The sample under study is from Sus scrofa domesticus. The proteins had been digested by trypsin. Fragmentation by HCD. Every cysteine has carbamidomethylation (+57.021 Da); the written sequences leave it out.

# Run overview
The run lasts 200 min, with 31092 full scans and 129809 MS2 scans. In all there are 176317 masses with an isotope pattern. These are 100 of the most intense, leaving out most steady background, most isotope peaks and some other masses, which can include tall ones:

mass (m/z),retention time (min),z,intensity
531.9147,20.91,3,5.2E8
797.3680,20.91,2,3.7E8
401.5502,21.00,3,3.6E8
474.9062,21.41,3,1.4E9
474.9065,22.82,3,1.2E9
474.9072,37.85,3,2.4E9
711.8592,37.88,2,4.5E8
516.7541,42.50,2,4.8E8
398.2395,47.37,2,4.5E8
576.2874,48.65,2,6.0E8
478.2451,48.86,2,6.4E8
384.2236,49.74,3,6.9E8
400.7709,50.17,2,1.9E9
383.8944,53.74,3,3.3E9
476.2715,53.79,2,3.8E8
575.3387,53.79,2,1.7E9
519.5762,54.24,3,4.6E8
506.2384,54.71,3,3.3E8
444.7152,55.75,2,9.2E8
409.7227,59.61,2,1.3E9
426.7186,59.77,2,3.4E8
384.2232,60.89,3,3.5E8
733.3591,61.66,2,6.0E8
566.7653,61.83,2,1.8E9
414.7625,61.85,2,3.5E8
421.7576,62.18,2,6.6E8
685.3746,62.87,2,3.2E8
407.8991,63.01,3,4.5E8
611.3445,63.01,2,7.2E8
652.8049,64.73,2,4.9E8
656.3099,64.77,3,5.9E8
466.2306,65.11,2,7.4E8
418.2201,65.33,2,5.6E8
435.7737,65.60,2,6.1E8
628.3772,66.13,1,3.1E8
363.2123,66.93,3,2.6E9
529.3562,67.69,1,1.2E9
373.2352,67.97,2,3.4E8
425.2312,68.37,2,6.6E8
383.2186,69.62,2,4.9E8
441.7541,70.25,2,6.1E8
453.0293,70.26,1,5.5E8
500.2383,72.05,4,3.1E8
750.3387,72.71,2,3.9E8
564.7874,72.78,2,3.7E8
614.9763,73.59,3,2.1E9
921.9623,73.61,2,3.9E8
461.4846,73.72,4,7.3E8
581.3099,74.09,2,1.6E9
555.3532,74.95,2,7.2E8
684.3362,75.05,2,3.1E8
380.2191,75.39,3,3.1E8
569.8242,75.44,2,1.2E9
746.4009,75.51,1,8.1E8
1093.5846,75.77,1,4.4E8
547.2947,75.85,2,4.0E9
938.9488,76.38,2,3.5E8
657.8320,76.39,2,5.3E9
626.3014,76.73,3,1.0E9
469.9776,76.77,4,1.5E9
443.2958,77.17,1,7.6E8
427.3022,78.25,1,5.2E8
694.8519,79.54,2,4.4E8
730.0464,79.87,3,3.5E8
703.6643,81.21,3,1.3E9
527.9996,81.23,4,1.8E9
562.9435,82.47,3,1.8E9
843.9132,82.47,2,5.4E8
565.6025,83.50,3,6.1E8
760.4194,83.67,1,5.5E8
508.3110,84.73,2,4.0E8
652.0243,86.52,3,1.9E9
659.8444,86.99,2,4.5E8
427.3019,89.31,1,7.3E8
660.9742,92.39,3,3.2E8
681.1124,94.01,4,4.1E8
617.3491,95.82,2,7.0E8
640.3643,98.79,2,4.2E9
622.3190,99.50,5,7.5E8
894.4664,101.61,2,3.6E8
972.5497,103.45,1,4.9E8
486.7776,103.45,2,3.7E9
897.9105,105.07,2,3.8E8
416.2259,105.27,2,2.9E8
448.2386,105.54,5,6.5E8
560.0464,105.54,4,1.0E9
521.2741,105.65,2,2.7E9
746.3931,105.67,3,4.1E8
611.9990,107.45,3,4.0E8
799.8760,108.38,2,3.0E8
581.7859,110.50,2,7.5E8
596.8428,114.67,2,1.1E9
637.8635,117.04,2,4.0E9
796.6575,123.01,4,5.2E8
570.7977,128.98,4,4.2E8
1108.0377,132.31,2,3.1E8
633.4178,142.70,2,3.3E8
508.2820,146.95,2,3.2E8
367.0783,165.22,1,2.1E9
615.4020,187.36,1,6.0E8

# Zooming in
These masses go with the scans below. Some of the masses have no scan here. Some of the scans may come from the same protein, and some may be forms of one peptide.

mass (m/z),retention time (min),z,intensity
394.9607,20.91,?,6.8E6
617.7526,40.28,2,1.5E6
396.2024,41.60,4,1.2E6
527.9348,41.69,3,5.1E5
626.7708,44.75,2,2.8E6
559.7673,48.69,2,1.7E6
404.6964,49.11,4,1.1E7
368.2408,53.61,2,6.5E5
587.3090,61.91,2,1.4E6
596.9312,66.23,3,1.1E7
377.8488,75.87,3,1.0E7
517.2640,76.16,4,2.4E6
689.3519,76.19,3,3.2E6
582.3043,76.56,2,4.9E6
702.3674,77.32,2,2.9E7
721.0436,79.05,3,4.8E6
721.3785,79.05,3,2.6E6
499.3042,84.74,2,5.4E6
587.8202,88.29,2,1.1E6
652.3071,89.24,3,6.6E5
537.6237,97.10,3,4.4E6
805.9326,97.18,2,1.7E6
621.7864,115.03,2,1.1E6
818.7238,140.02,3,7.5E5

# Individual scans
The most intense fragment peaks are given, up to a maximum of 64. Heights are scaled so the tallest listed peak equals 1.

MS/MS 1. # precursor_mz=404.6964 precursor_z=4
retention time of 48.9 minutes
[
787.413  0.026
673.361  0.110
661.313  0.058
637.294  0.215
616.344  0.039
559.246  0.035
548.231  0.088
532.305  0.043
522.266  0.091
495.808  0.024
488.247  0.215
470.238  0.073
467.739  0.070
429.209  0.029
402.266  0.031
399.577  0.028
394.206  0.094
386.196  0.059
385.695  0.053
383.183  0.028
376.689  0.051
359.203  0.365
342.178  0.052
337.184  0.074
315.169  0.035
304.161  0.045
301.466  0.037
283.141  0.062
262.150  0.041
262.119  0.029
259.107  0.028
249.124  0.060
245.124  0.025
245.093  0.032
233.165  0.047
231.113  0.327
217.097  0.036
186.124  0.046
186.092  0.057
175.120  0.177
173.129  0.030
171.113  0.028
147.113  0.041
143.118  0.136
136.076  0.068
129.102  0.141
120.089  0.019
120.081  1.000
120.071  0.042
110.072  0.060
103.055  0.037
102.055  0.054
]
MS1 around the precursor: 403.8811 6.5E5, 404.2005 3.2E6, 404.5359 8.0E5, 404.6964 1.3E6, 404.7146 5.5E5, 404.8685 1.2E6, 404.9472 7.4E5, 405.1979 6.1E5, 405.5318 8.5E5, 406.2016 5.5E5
Best match: not identified

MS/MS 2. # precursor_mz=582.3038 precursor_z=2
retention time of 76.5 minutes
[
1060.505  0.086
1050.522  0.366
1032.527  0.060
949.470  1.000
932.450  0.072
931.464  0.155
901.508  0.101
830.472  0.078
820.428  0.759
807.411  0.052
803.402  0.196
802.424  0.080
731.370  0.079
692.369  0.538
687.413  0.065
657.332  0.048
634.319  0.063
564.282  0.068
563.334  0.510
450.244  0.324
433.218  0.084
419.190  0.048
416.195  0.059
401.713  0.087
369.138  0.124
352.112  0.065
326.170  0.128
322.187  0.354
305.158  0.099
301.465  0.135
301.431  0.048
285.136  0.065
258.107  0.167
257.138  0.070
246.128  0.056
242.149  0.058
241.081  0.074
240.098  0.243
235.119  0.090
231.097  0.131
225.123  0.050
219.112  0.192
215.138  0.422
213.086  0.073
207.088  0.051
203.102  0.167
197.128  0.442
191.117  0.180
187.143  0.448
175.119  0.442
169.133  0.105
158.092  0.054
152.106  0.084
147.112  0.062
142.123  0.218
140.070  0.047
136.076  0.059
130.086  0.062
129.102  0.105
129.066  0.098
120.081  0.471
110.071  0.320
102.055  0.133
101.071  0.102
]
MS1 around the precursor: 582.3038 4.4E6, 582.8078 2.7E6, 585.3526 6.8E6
Best match: LTEQELQFR [99%]
Protein: MICOS complex subunit MIC60 (A0A481C5P1)
Ions assigned: 101.071 [immonium Q]; 102.055 [immonium E]; 120.081 [immonium F]; 158.092 [y(1)-NH3]; 175.119 [y(1)]; 187.143 [a(2)]; 197.128 [b(2)-H2O]; 203.102 [internal-TE-CO]; 213.086 [internal-TE-H2O]; 215.138 [b(2)]; 231.097 [internal-TE]; 240.098 [internal-EQ-H2O]; 242.149 [internal-LQ]; 258.107 [internal-EQ]; 305.158 [y(2)-NH3]; 322.187 [y(2)]; 326.170 [b(3)-H2O]; 401.713 [y(6)-H2O 2+]; 433.218 [y(3)-NH3]; 450.244 [y(3)]; 563.334 [y(4)]; 692.369 [y(5)]; 802.424 [y(6)-H2O]; 803.402 [y(6)-NH3]; 820.428 [y(6)]; 931.464 [y(7)-H2O]; 932.450 [y(7)-NH3]; 949.470 [y(7)]; 1050.522 [y(8)]

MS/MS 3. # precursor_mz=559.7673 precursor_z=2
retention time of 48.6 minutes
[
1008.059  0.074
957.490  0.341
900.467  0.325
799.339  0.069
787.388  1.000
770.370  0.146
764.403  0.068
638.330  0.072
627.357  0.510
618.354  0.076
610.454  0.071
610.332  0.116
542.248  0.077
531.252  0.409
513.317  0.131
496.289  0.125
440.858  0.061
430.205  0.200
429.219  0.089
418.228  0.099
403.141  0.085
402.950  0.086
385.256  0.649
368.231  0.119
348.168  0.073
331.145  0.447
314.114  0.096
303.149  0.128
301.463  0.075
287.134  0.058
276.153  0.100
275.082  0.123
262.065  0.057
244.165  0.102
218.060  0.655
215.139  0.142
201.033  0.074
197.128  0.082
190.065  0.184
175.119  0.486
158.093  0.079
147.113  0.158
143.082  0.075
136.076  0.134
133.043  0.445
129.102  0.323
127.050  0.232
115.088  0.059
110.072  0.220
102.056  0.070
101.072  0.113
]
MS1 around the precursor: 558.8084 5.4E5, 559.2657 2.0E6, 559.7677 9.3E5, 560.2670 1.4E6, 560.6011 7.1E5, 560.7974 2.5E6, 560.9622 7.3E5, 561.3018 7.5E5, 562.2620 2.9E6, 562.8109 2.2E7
Best match: CGLCNQPIR with an M+1 precursor [99%]
Protein: Transforming growth factor beta 1 induced transcript 1 (TGFB1I1, A0A8D0XXP5)
Ions assigned: 101.072 [immonium Q]; 133.043 [a(1)]; 158.093 [y(1)-NH3]; 175.119 [y(1)]; 190.065 [a(2)]; 218.060 [b(2)]; 275.082 [internal-CN]; 303.149 [a(3)]; 331.145 [b(3)]; 368.231 [y(3)-NH3]; 385.256 [y(3)]; 403.141 [internal-CNQ]; 496.289 [y(4)-NH3]; 513.317 [y(4)]; 610.332 [y(5)-NH3]; 627.357 [y(5)]; 787.388 [y(6)]; 900.467 [y(7)]; 957.490 [y(8)]

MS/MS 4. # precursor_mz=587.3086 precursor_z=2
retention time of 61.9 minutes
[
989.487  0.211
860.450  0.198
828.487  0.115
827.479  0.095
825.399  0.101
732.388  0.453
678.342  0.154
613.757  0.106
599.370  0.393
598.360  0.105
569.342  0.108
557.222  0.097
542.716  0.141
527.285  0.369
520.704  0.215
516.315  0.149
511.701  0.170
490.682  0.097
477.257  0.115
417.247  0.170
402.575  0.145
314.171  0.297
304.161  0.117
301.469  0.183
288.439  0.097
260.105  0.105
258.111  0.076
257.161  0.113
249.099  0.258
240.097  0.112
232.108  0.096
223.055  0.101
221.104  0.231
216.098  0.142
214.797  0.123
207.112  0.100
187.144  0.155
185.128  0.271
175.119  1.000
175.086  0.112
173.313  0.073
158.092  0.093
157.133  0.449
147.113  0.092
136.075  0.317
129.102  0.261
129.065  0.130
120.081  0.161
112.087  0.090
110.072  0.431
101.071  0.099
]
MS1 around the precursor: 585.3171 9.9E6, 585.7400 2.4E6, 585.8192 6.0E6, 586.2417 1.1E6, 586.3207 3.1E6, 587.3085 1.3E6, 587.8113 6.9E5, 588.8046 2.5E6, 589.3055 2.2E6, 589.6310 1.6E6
Best match: ALEQSEVLER [99%]
Protein: Nuclease EXOG, mitochondrial (A0A8D1Q4B3)
Ions assigned: 101.071 [immonium Q]; 112.087 [immonium R-NH3]; 157.133 [a(2)]; 158.092 [y(1)-NH3]; 175.119 [y(1)]; 185.128 [b(2)]; 304.161 [y(2)]; 314.171 [b(3)]; 417.247 [y(3)]; 516.315 [y(4)]; 732.388 [y(6)]; 860.450 [y(7)]; 989.487 [y(8)]

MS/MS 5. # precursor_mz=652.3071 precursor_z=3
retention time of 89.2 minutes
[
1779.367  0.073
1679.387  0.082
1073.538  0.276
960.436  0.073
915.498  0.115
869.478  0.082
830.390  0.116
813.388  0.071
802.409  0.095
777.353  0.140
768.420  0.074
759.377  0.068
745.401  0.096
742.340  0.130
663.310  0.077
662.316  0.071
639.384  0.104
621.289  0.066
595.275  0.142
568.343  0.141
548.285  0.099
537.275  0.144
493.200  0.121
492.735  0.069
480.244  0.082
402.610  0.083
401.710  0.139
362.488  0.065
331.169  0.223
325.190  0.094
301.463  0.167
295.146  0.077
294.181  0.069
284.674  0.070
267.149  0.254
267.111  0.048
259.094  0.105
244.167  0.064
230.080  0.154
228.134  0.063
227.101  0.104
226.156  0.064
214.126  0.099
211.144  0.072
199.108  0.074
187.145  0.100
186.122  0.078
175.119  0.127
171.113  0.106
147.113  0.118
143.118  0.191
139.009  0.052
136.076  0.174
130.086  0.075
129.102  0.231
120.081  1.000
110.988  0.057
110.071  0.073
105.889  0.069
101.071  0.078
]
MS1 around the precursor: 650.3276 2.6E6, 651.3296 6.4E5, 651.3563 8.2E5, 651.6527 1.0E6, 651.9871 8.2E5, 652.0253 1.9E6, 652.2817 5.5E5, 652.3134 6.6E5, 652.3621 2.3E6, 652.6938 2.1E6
Best match: FFEEVNDPAKNDMLER with an M+1 precursor [90%]
Protein: Very long-chain specific acyl-CoA dehydrogenase, mitochondrial (ACADVL, A0A0B8RTA8)
Ions assigned: 120.081 [immonium F]; 175.119 [y(1)]; 267.149 [a(2)]; 295.146 [b(2)]; 537.275 [y(9) 2+]; 548.285 [y(4)]; 663.310 [y(5)]; 777.353 [y(6)]; 830.390 [y(14) 2+]; 1073.538 [y(9)]

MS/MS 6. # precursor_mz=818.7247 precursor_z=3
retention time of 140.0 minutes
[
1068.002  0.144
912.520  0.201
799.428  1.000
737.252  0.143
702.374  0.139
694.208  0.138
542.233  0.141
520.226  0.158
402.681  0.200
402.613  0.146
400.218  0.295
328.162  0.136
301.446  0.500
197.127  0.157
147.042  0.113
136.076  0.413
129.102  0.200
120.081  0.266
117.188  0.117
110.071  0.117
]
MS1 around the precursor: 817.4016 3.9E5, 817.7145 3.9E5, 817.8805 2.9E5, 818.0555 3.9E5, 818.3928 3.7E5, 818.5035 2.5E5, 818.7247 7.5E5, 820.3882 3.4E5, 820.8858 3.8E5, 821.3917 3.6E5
Best match: ASCSDSEFTQALTAALPPESLTR with an M+2 precursor [50%]; or ASCSDSEFTQ(+0.98)ALTAALPPESLTR with an M+1 precursor [5%]
Either deamidation, or the instrument picked a heavier isotope.
Protein: MICOS complex subunit MIC60 (A0A481C5P1), if the peptide is right
Ions assigned (first sequence): 120.081 [immonium F]; 400.218 [y(7) 2+]; 702.374 [y(6)]; 737.252 [b(7)]; 799.428 [y(7)]; 912.520 [y(8)]

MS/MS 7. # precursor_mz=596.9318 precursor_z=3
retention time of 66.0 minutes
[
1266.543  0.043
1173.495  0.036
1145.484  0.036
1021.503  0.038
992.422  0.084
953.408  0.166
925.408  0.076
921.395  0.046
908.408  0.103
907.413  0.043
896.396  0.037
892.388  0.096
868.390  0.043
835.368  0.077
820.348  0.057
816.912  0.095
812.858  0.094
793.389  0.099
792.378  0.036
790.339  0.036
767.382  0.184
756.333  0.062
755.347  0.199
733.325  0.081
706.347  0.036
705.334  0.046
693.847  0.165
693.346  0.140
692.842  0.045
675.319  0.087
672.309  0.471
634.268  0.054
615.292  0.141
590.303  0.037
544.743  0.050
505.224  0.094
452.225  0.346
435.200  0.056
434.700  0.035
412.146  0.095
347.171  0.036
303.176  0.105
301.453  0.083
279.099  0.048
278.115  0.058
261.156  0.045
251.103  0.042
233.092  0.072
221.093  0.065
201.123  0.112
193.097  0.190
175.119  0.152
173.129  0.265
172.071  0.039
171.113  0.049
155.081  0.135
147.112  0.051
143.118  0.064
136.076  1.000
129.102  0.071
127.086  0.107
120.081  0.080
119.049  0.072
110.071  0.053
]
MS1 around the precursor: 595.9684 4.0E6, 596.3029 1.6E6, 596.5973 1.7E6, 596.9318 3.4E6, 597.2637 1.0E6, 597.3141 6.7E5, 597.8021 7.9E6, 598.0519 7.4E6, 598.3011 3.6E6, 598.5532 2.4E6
Best match: YDSRPGGYGYGYGYGR with an M+1 precursor [99%]
Protein: RNA-binding protein 3 (RBM3, A0A8D1B194)
Ions assigned: 127.086 [internal-PG-CO]; 136.076 [immonium Y]; 155.081 [internal-PG]; 175.119 [y(1)]; 193.097 [internal-GY-CO]; 221.093 [internal-GY]; 251.103 [a(2)]; 278.115 [internal-GGY]; 279.099 [b(2)]; 435.200 [y(4)-NH3]; 452.225 [y(4)]; 615.292 [y(5)]; 672.309 [y(6)]; 705.334 [a(7)]; 733.325 [b(7)]; 755.347 [y(14) 2+]; 812.858 [y(15) 2+]; 835.368 [y(7)]; 868.390 [a(8)]; 892.388 [y(8)]; 896.396 [b(8)]; 953.408 [b(9)]; 1173.495 [b(11)]; 1266.543 [y(12)]

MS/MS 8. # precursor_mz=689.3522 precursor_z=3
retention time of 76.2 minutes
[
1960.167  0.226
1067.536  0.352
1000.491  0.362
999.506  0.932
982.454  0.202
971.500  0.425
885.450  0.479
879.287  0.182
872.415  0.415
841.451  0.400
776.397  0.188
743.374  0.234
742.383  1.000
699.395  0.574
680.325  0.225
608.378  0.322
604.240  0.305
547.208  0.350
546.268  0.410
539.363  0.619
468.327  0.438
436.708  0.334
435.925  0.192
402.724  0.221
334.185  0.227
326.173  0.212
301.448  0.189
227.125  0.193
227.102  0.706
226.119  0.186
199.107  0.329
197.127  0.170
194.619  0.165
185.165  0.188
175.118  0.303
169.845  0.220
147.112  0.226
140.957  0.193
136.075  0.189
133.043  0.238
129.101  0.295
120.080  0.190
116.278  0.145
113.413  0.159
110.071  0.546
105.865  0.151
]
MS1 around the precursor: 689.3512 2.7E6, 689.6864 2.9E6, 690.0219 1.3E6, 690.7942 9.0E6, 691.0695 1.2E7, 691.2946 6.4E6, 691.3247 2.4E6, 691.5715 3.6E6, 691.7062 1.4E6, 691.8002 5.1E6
Best match: RVVIACEGNPEVPVHFDK [99%]
Protein: Ribonuclease 4 (RNASE4, P15468)
Ions assigned: 110.071 [immonium H]; 120.080 [b(2)-NH3 2+]; 129.101 [y(1)-H2O]; 133.043 [immonium C(cam)]; 147.112 [y(1)]; 197.127 [internal-VP]; 199.107 [internal-PE-CO]; 227.102 [internal-PE]; 334.185 [internal-PVH]; 468.327 [b(4)]; 539.363 [b(5)]; 546.268 [y(4)]; 699.395 [b(6)]; 742.383 [y(6)]; 841.451 [y(7)]; 885.450 [b(8)]; 971.500 [a(9)]; 999.506 [b(9)]; 1067.536 [y(9)]

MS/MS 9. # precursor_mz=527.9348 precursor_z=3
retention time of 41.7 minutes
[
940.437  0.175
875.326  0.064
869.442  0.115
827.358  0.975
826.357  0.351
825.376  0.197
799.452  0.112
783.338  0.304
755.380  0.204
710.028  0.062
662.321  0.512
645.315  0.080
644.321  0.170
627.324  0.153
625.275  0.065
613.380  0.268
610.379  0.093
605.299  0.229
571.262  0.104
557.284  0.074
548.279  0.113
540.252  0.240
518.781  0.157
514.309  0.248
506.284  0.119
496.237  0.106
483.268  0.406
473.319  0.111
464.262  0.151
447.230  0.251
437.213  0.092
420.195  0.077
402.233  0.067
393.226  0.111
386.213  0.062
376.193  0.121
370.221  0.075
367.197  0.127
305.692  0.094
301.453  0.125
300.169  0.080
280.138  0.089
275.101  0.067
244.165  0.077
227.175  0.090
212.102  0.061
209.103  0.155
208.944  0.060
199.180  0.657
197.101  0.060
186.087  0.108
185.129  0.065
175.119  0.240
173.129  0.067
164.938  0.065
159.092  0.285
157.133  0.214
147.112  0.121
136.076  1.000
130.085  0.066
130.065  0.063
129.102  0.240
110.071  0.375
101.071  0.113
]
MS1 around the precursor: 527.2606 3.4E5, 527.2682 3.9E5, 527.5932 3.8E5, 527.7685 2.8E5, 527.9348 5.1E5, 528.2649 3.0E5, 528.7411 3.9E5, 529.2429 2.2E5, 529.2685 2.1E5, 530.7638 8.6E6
Best match: GRGPGDQDWVNRPK [90%]
Protein: Interferon regulatory factor 2 binding protein 2 (IRF2BP2, A0A4X1UI01)
Ions assigned: 101.071 [immonium Q]; 129.102 [y(1)-H2O]; 130.085 [y(1)-NH3]; 147.112 [y(1)]; 159.092 [immonium W]; 197.101 [b(2)-NH3]; 244.165 [y(2)]; 514.309 [y(4)]; 540.252 [b(6)]; 613.380 [y(5)]; 783.338 [b(8)]; 799.452 [y(6)]
Further peaks fit a co-eluting peptide: AIAHAYQYGGTANSR/3 at m/z 527.26, with 175.119 [y(1)]; 185.129 [b(2)]; 376.193 [y(3)]; 393.226 [b(4)]; 447.230 [y(4)]; 464.262 [b(5)]; 548.279 [y(5)]; 605.299 [y(6)]; 627.324 [b(6)]; 662.321 [y(7)]; 755.380 [b(7)]

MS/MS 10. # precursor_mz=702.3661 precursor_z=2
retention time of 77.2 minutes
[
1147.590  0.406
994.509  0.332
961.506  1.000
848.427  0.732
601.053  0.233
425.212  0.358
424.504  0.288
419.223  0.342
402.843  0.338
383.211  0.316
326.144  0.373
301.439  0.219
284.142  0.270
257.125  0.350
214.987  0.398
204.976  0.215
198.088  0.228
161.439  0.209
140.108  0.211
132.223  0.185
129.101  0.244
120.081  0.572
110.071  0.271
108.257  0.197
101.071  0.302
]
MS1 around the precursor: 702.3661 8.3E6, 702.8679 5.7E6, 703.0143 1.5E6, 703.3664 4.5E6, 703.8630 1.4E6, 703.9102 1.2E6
Best match: AGQSVIGLQMGTNK [90%]
Protein: Calponin (A0A481D2F4)
Ions assigned: 101.071 [a(2)]; 129.101 [y(1)-H2O]; 257.125 [b(3)]; 326.144 [b(4)-H2O]; 419.223 [y(4)]; 425.212 [b(5)-H2O]; 848.427 [y(8)]; 961.506 [y(9)]

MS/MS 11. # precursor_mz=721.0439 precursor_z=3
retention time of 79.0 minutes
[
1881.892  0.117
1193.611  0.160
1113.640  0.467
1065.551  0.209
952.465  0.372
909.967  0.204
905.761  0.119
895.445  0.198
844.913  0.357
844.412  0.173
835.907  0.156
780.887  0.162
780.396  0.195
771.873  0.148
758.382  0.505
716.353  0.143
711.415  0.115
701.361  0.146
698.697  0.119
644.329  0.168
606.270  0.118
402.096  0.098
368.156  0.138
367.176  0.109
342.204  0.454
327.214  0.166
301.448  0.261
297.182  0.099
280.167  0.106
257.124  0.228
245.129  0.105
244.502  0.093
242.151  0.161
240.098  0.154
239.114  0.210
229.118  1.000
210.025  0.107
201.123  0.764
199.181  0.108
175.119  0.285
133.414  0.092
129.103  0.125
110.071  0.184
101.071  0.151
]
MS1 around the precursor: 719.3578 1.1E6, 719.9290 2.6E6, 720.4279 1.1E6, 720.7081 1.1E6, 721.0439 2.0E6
Best match: DLLLQQQQQLGHGGPEATAR with an M+1 precursor [99%]
Protein: Interferon regulatory factor 2 binding protein 2 (IRF2BP2, A0A4X1UI01)
Ions assigned: 101.071 [immonium Q]; 110.071 [immonium H]; 175.119 [y(1)]; 201.123 [a(2)]; 229.118 [b(2)]; 242.151 [internal-LQ]; 257.124 [internal-QQ]; 342.204 [b(3)]; 644.329 [y(6)]; 701.361 [y(7)]; 711.415 [b(6)]; 716.353 [y(14)-H2O 2+]; 758.382 [y(8)]; 780.396 [y(15)-H2O 2+]; 780.887 [y(15)-NH3 2+]; 844.412 [y(16)-H2O 2+]; 844.913 [y(16)-NH3 2+]; 895.445 [y(9)]; 909.967 [y(17) 2+]; 952.465 [y(10)]; 1065.551 [y(11)]; 1193.611 [y(12)]

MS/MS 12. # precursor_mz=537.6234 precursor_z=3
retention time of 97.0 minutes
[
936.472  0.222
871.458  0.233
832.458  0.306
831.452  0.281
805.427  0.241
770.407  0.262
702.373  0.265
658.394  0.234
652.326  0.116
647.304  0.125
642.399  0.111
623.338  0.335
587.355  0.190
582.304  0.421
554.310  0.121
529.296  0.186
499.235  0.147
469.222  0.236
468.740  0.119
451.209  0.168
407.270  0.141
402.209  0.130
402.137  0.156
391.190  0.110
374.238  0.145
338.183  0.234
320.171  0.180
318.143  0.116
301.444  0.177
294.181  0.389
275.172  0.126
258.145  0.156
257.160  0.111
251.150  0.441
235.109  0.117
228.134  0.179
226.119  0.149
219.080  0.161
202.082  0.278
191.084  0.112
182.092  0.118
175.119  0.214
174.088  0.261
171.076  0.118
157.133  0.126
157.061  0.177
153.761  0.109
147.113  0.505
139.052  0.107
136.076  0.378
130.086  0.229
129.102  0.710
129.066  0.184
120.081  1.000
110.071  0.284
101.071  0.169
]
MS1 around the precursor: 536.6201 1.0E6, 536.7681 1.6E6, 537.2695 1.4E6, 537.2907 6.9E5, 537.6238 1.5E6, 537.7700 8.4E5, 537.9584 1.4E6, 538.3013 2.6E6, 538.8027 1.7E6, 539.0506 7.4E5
Best match: LHSMIVDLDNVVQK [99%]
Protein: MICOS complex subunit MIC60 (A0A481C5P1)
Ions assigned: 101.071 [immonium Q]; 110.071 [immonium H]; 129.102 [y(1)-H2O]; 130.086 [y(1)-NH3]; 147.113 [y(1)]; 251.150 [b(2)]; 257.160 [y(2)-H2O]; 258.145 [y(2)-NH3]; 275.172 [y(2)]; 294.181 [y(5) 2+]; 320.171 [b(3)-H2O]; 338.183 [b(3)]; 374.238 [y(3)]; 451.209 [b(4)-H2O]; 469.222 [b(4)]; 554.310 [a(5)]; 582.304 [b(5)]; 587.355 [y(5)]; 702.373 [y(6)]

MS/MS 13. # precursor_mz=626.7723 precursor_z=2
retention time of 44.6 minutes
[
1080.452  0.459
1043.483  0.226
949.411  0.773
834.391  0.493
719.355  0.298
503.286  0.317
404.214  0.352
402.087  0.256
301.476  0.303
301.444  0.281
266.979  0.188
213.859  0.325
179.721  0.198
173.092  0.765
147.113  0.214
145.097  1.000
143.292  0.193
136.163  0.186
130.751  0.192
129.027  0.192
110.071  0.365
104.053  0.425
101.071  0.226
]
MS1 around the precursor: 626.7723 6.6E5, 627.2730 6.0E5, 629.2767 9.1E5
Best match: TAMDDSEVAGEK [99%]
Protein: MICOS complex subunit MIC60 (A0A481C5P1)
Ions assigned: 104.053 [immonium M]; 145.097 [a(2)]; 147.113 [y(1)]; 173.092 [b(2)]; 404.214 [y(4)]; 503.286 [y(5)]; 719.355 [y(7)]; 834.391 [y(8)]; 949.411 [y(9)]; 1080.452 [y(10)]

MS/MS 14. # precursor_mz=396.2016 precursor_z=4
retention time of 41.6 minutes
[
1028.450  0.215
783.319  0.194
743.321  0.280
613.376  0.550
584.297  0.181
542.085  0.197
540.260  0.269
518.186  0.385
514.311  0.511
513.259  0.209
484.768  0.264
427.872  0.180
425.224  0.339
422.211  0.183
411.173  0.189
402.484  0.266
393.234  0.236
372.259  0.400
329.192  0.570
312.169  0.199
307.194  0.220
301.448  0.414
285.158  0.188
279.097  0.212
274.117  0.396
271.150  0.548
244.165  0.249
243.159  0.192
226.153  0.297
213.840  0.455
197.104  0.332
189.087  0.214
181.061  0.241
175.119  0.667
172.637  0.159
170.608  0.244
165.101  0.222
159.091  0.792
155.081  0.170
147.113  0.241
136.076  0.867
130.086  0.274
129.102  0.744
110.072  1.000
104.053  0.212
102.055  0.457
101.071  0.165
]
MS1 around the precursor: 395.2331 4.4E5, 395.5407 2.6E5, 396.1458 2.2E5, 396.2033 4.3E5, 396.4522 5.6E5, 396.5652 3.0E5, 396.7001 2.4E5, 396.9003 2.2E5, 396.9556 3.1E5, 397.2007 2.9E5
The same neutral mass as scan 9, in a different charge state and at about the same time. The peaks in common include scan 9's b(6), y(1), y(2), y(4) and y(5).
Best match: GRGPGDQDWVNRPK [99%]
Protein: Interferon regulatory factor 2 binding protein 2 (IRF2BP2, A0A4X1UI01)
Ions assigned: 101.071 [immonium Q]; 129.102 [y(1)-H2O]; 130.086 [y(1)-NH3]; 147.113 [y(1)]; 159.091 [immonium W]; 197.104 [b(2)-NH3]; 226.153 [y(2)-H2O]; 243.159 [a(3)]; 244.165 [y(2)]; 271.150 [b(3)]; 307.194 [y(5) 2+]; 425.224 [b(5)]; 513.259 [y(8)-NH3 2+]; 514.311 [y(4)]; 540.260 [b(6)]; 613.376 [y(5)]

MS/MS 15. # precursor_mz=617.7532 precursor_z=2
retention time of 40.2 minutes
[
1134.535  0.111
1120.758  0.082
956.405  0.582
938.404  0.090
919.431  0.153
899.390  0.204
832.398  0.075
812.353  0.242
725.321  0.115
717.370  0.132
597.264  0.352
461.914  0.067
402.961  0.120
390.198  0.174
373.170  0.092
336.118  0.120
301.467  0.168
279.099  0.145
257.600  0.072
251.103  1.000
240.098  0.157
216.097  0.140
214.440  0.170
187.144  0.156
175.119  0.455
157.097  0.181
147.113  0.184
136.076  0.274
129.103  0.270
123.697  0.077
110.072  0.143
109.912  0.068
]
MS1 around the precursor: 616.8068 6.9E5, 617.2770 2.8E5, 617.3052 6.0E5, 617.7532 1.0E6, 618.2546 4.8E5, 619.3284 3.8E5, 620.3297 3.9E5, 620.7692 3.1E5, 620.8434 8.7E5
Best match: DYGSSQGSYDR [99%]
Protein: a variant or close relative of RNA-binding protein 3 (RBM3, A0A8D1B194)
Ions assigned: 136.076 [immonium Y]; 175.119 [y(1)]; 216.097 [internal-SQ]; 251.103 [a(2)]; 279.099 [b(2)]; 336.118 [b(3)]; 597.264 [y(5)]; 725.321 [y(6)]; 812.353 [y(7)]; 899.390 [y(8)]; 938.404 [y(9)-H2O]; 956.405 [y(9)]

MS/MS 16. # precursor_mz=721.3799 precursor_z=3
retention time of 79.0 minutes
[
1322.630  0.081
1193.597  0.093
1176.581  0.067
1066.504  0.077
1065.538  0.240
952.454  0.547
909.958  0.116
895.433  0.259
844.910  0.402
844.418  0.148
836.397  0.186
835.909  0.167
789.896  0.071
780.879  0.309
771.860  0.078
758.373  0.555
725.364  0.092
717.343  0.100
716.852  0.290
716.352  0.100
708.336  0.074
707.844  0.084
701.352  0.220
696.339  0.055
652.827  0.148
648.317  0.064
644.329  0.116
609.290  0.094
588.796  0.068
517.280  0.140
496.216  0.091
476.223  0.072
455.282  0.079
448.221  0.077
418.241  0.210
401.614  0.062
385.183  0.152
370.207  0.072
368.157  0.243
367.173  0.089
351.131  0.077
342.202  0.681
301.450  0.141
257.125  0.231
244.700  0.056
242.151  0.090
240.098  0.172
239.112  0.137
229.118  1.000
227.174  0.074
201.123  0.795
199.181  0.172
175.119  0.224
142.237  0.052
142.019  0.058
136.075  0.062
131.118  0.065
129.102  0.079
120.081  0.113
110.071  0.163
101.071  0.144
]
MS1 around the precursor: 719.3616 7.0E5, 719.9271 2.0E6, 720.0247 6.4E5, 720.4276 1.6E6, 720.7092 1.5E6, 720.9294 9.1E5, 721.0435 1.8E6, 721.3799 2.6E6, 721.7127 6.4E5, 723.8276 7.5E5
Best match: DLLLQQQQQLGHGGPEATAR with an M+2 precursor [99%]
Protein: Interferon regulatory factor 2 binding protein 2 (IRF2BP2, A0A4X1UI01)
Ions assigned: 101.071 [immonium Q]; 110.071 [immonium H]; 175.119 [y(1)]; 199.181 [internal-LL-CO]; 201.123 [a(2)]; 227.174 [internal-LL]; 229.118 [b(2)]; 242.151 [internal-LQ]; 257.125 [internal-QQ]; 342.202 [b(3)]; 370.207 [internal-LQQ]; 385.183 [internal-QQQ]; 418.241 [y(4)]; 448.221 [y(9) 2+]; 455.282 [b(4)]; 588.796 [y(12)-NH3 2+]; 644.329 [y(6)]; 652.827 [y(13)-NH3 2+]; 701.352 [y(7)]; 716.352 [y(14)-H2O 2+]; 716.852 [y(14)-NH3 2+]; 725.364 [y(14) 2+]; 758.373 [y(8)]; 780.879 [y(15)-NH3 2+]; 844.418 [y(16)-H2O 2+]; 844.910 [y(16)-NH3 2+]; 895.433 [y(9)]; 909.958 [y(17) 2+]; 952.454 [y(10)]; 1065.538 [y(11)]; 1176.581 [y(12)-NH3]; 1193.597 [y(12)]

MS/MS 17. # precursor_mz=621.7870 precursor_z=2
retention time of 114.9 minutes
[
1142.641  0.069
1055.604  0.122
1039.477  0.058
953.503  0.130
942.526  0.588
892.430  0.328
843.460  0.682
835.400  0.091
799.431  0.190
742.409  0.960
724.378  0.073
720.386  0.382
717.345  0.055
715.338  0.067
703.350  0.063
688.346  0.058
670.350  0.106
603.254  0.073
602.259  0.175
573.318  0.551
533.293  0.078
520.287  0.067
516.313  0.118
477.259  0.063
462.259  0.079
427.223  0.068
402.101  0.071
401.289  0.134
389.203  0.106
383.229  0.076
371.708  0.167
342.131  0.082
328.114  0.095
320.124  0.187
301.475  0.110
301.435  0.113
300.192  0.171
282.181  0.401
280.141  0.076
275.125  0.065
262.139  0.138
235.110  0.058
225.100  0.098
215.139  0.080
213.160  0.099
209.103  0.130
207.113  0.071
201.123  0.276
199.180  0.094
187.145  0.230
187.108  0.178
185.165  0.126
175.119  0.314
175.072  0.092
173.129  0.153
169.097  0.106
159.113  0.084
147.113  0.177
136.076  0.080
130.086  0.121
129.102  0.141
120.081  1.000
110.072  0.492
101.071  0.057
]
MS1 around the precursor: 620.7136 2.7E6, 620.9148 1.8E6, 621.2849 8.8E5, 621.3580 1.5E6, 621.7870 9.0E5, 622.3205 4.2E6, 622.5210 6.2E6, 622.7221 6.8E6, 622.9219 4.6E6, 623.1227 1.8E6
Best match: DSFGDFPAMVR with an M+1 precursor [99%]
Protein: Lysosomal alpha-glucosidase (GAA, A0A0B8RTN9)
Ions assigned: 120.081 [immonium F]; 175.072 [a(2)]; 175.119 [y(1)]; 320.124 [internal-FGD]; 573.318 [y(5)]; 720.386 [y(6)]; 892.430 [y(8)]

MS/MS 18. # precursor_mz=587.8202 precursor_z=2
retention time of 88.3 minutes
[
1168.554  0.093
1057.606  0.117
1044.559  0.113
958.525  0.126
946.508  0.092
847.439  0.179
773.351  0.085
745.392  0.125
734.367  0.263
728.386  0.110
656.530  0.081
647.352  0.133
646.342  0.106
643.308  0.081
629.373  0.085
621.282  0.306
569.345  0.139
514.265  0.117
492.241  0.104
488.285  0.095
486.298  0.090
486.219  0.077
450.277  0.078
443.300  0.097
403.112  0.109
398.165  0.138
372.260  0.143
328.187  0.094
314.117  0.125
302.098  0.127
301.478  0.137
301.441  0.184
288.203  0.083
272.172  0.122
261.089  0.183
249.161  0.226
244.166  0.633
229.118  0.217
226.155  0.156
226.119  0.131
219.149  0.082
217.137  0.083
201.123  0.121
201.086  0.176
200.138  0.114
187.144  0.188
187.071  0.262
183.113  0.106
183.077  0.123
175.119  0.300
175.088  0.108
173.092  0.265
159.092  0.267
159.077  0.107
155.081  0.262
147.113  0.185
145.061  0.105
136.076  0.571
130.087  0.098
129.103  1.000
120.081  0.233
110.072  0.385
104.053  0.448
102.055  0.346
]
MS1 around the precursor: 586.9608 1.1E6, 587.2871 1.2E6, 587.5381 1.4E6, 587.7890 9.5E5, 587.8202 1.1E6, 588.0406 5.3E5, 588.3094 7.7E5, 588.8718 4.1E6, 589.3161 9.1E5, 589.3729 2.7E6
Best match: LDVLLETESR [90%]
Protein: Lysosomal alpha-glucosidase (GAA, A0A0B8RTN9)
Ions assigned: 102.055 [immonium E]; 175.119 [y(1)]; 201.123 [a(2)]; 229.118 [b(2)]; 328.187 [b(3)]; 492.241 [y(4)]; 621.282 [y(5)]; 734.367 [y(6)]

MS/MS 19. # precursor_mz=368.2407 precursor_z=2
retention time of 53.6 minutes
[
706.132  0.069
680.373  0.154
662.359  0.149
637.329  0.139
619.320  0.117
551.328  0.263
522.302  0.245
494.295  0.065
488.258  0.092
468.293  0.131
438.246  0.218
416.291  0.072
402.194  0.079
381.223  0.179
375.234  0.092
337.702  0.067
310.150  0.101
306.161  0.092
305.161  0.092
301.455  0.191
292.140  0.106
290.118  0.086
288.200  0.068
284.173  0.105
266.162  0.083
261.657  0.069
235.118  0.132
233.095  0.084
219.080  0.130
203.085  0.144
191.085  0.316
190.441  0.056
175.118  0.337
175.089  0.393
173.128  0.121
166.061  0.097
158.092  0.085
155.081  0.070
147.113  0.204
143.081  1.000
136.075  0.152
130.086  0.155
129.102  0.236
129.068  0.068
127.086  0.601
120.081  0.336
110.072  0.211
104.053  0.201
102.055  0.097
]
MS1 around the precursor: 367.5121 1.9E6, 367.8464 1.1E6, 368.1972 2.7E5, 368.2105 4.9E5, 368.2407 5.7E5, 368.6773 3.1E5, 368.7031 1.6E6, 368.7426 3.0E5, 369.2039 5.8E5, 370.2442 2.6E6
Best match: no confident match
Some peaks fit a peptide that may have been co-isolated: SMAMELGPHK/3 at m/z 367.51, with 147.113 [y(1)]; 219.080 [b(2)]; 284.173 [y(2)]; 290.118 [b(3)]; 381.223 [y(3)]; 438.246 [y(4)]; 551.328 [y(5)]; 680.373 [y(6)]

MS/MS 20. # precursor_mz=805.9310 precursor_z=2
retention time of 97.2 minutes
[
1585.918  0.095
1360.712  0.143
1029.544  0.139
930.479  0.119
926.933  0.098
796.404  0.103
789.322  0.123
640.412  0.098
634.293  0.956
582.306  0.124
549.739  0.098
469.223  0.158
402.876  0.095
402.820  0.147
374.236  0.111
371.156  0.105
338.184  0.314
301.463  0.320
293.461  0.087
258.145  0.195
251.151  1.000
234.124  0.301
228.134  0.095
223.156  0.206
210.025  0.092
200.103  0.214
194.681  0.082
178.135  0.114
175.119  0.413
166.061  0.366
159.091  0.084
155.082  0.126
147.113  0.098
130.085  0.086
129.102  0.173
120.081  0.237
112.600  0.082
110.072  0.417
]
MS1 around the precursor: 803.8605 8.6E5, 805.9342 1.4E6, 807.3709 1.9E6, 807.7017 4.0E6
Same neutral mass as scan 12, in a different charge state and at about the same time. The peaks in common include scan 12's b(2), b(3), b(4), b(5), y(1) and y(3).
Best match: LHSMIVDLDNVVQK [99%]
Protein: MICOS complex subunit MIC60 (A0A481C5P1)
Ions assigned: 110.072 [immonium H]; 129.102 [y(1)-H2O]; 130.085 [y(1)-NH3]; 147.113 [y(1)]; 223.156 [a(2)]; 228.134 [internal-VQ]; 251.151 [b(2)]; 258.145 [y(2)-NH3]; 338.184 [b(3)]; 374.236 [y(3)]; 469.223 [b(4)]; 582.306 [b(5)]; 796.404 [b(7)]; 930.479 [y(8)]; 1029.544 [y(9)]; 1360.712 [y(12)]

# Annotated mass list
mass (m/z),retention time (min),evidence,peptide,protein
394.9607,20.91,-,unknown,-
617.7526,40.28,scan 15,DYGSSQGSYDR,a variant or close relative of RBM3
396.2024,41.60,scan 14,GRGPGDQDWVNRPK,IRF2BP2
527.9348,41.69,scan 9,GRGPGDQDWVNRPK,IRF2BP2
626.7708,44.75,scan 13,TAMDDSEVAGEK,MICOS complex subunit MIC60 (A0A481C5P1)
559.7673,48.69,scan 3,CGLCNQPIR with an M+1 precursor,TGFB1I1
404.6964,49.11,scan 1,unknown,-
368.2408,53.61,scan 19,unknown,-
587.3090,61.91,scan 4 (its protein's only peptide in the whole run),ALEQSEVLER,"Nuclease EXOG, mitochondrial (A0A8D1Q4B3) (rests on one peptide)"
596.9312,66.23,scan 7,YDSRPGGYGYGYGYGR with an M+1 precursor,RBM3
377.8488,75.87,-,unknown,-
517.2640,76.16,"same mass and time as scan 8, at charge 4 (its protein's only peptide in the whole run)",RVVIACEGNPEVPVHFDK,RNASE4 (rests on one peptide)
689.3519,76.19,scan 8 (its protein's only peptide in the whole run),RVVIACEGNPEVPVHFDK,RNASE4 (rests on one peptide)
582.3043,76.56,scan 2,LTEQELQFR,MICOS complex subunit MIC60 (A0A481C5P1)
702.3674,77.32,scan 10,AGQSVIGLQMGTNK,Calponin (A0A481D2F4)
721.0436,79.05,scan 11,DLLLQQQQQLGHGGPEATAR with an M+1 precursor,IRF2BP2
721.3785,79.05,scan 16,DLLLQQQQQLGHGGPEATAR with an M+2 precursor,IRF2BP2
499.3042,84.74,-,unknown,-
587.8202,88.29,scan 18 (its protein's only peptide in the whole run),LDVLLETESR,GAA (rests on one peptide)
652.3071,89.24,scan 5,FFEEVNDPAKNDMLER with an M+1 precursor,ACADVL
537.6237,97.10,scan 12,LHSMIVDLDNVVQK,MICOS complex subunit MIC60 (A0A481C5P1)
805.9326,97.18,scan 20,LHSMIVDLDNVVQK,MICOS complex subunit MIC60 (A0A481C5P1)
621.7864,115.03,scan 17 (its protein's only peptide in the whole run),DSFGDFPAMVR with an M+1 precursor,GAA (rests on one peptide)
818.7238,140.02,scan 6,ASCSDSEFTQALTAALPPESLTR with an M+2 precursor (uncertain),"MICOS complex subunit MIC60 (A0A481C5P1), if the peptide is right"

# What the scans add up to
- Scans 2, 12, 13 and 20: 3 peptides of MICOS complex subunit MIC60 (A0A481C5P1). These scans cover residues 258-269, 331-344 and 517-525 of its 758 residues. Scan 6 may belong here too.
- Scans 7 and 15: 2 peptides of RNA-binding protein 3 (RBM3, A0A8D1B194) or of its close relatives.
- Scans 9, 11, 14 and 16: 2 peptides of Interferon regulatory factor 2 binding protein 2 (IRF2BP2, A0A4X1UI01). These scans cover residues 90-109 and 291-304 of its 588 residues.
- Scans 17 and 18: 2 peptides of Lysosomal alpha-glucosidase (GAA, A0A0B8RTN9). These scans cover residues 164-173 and 414-424 of its 832 residues.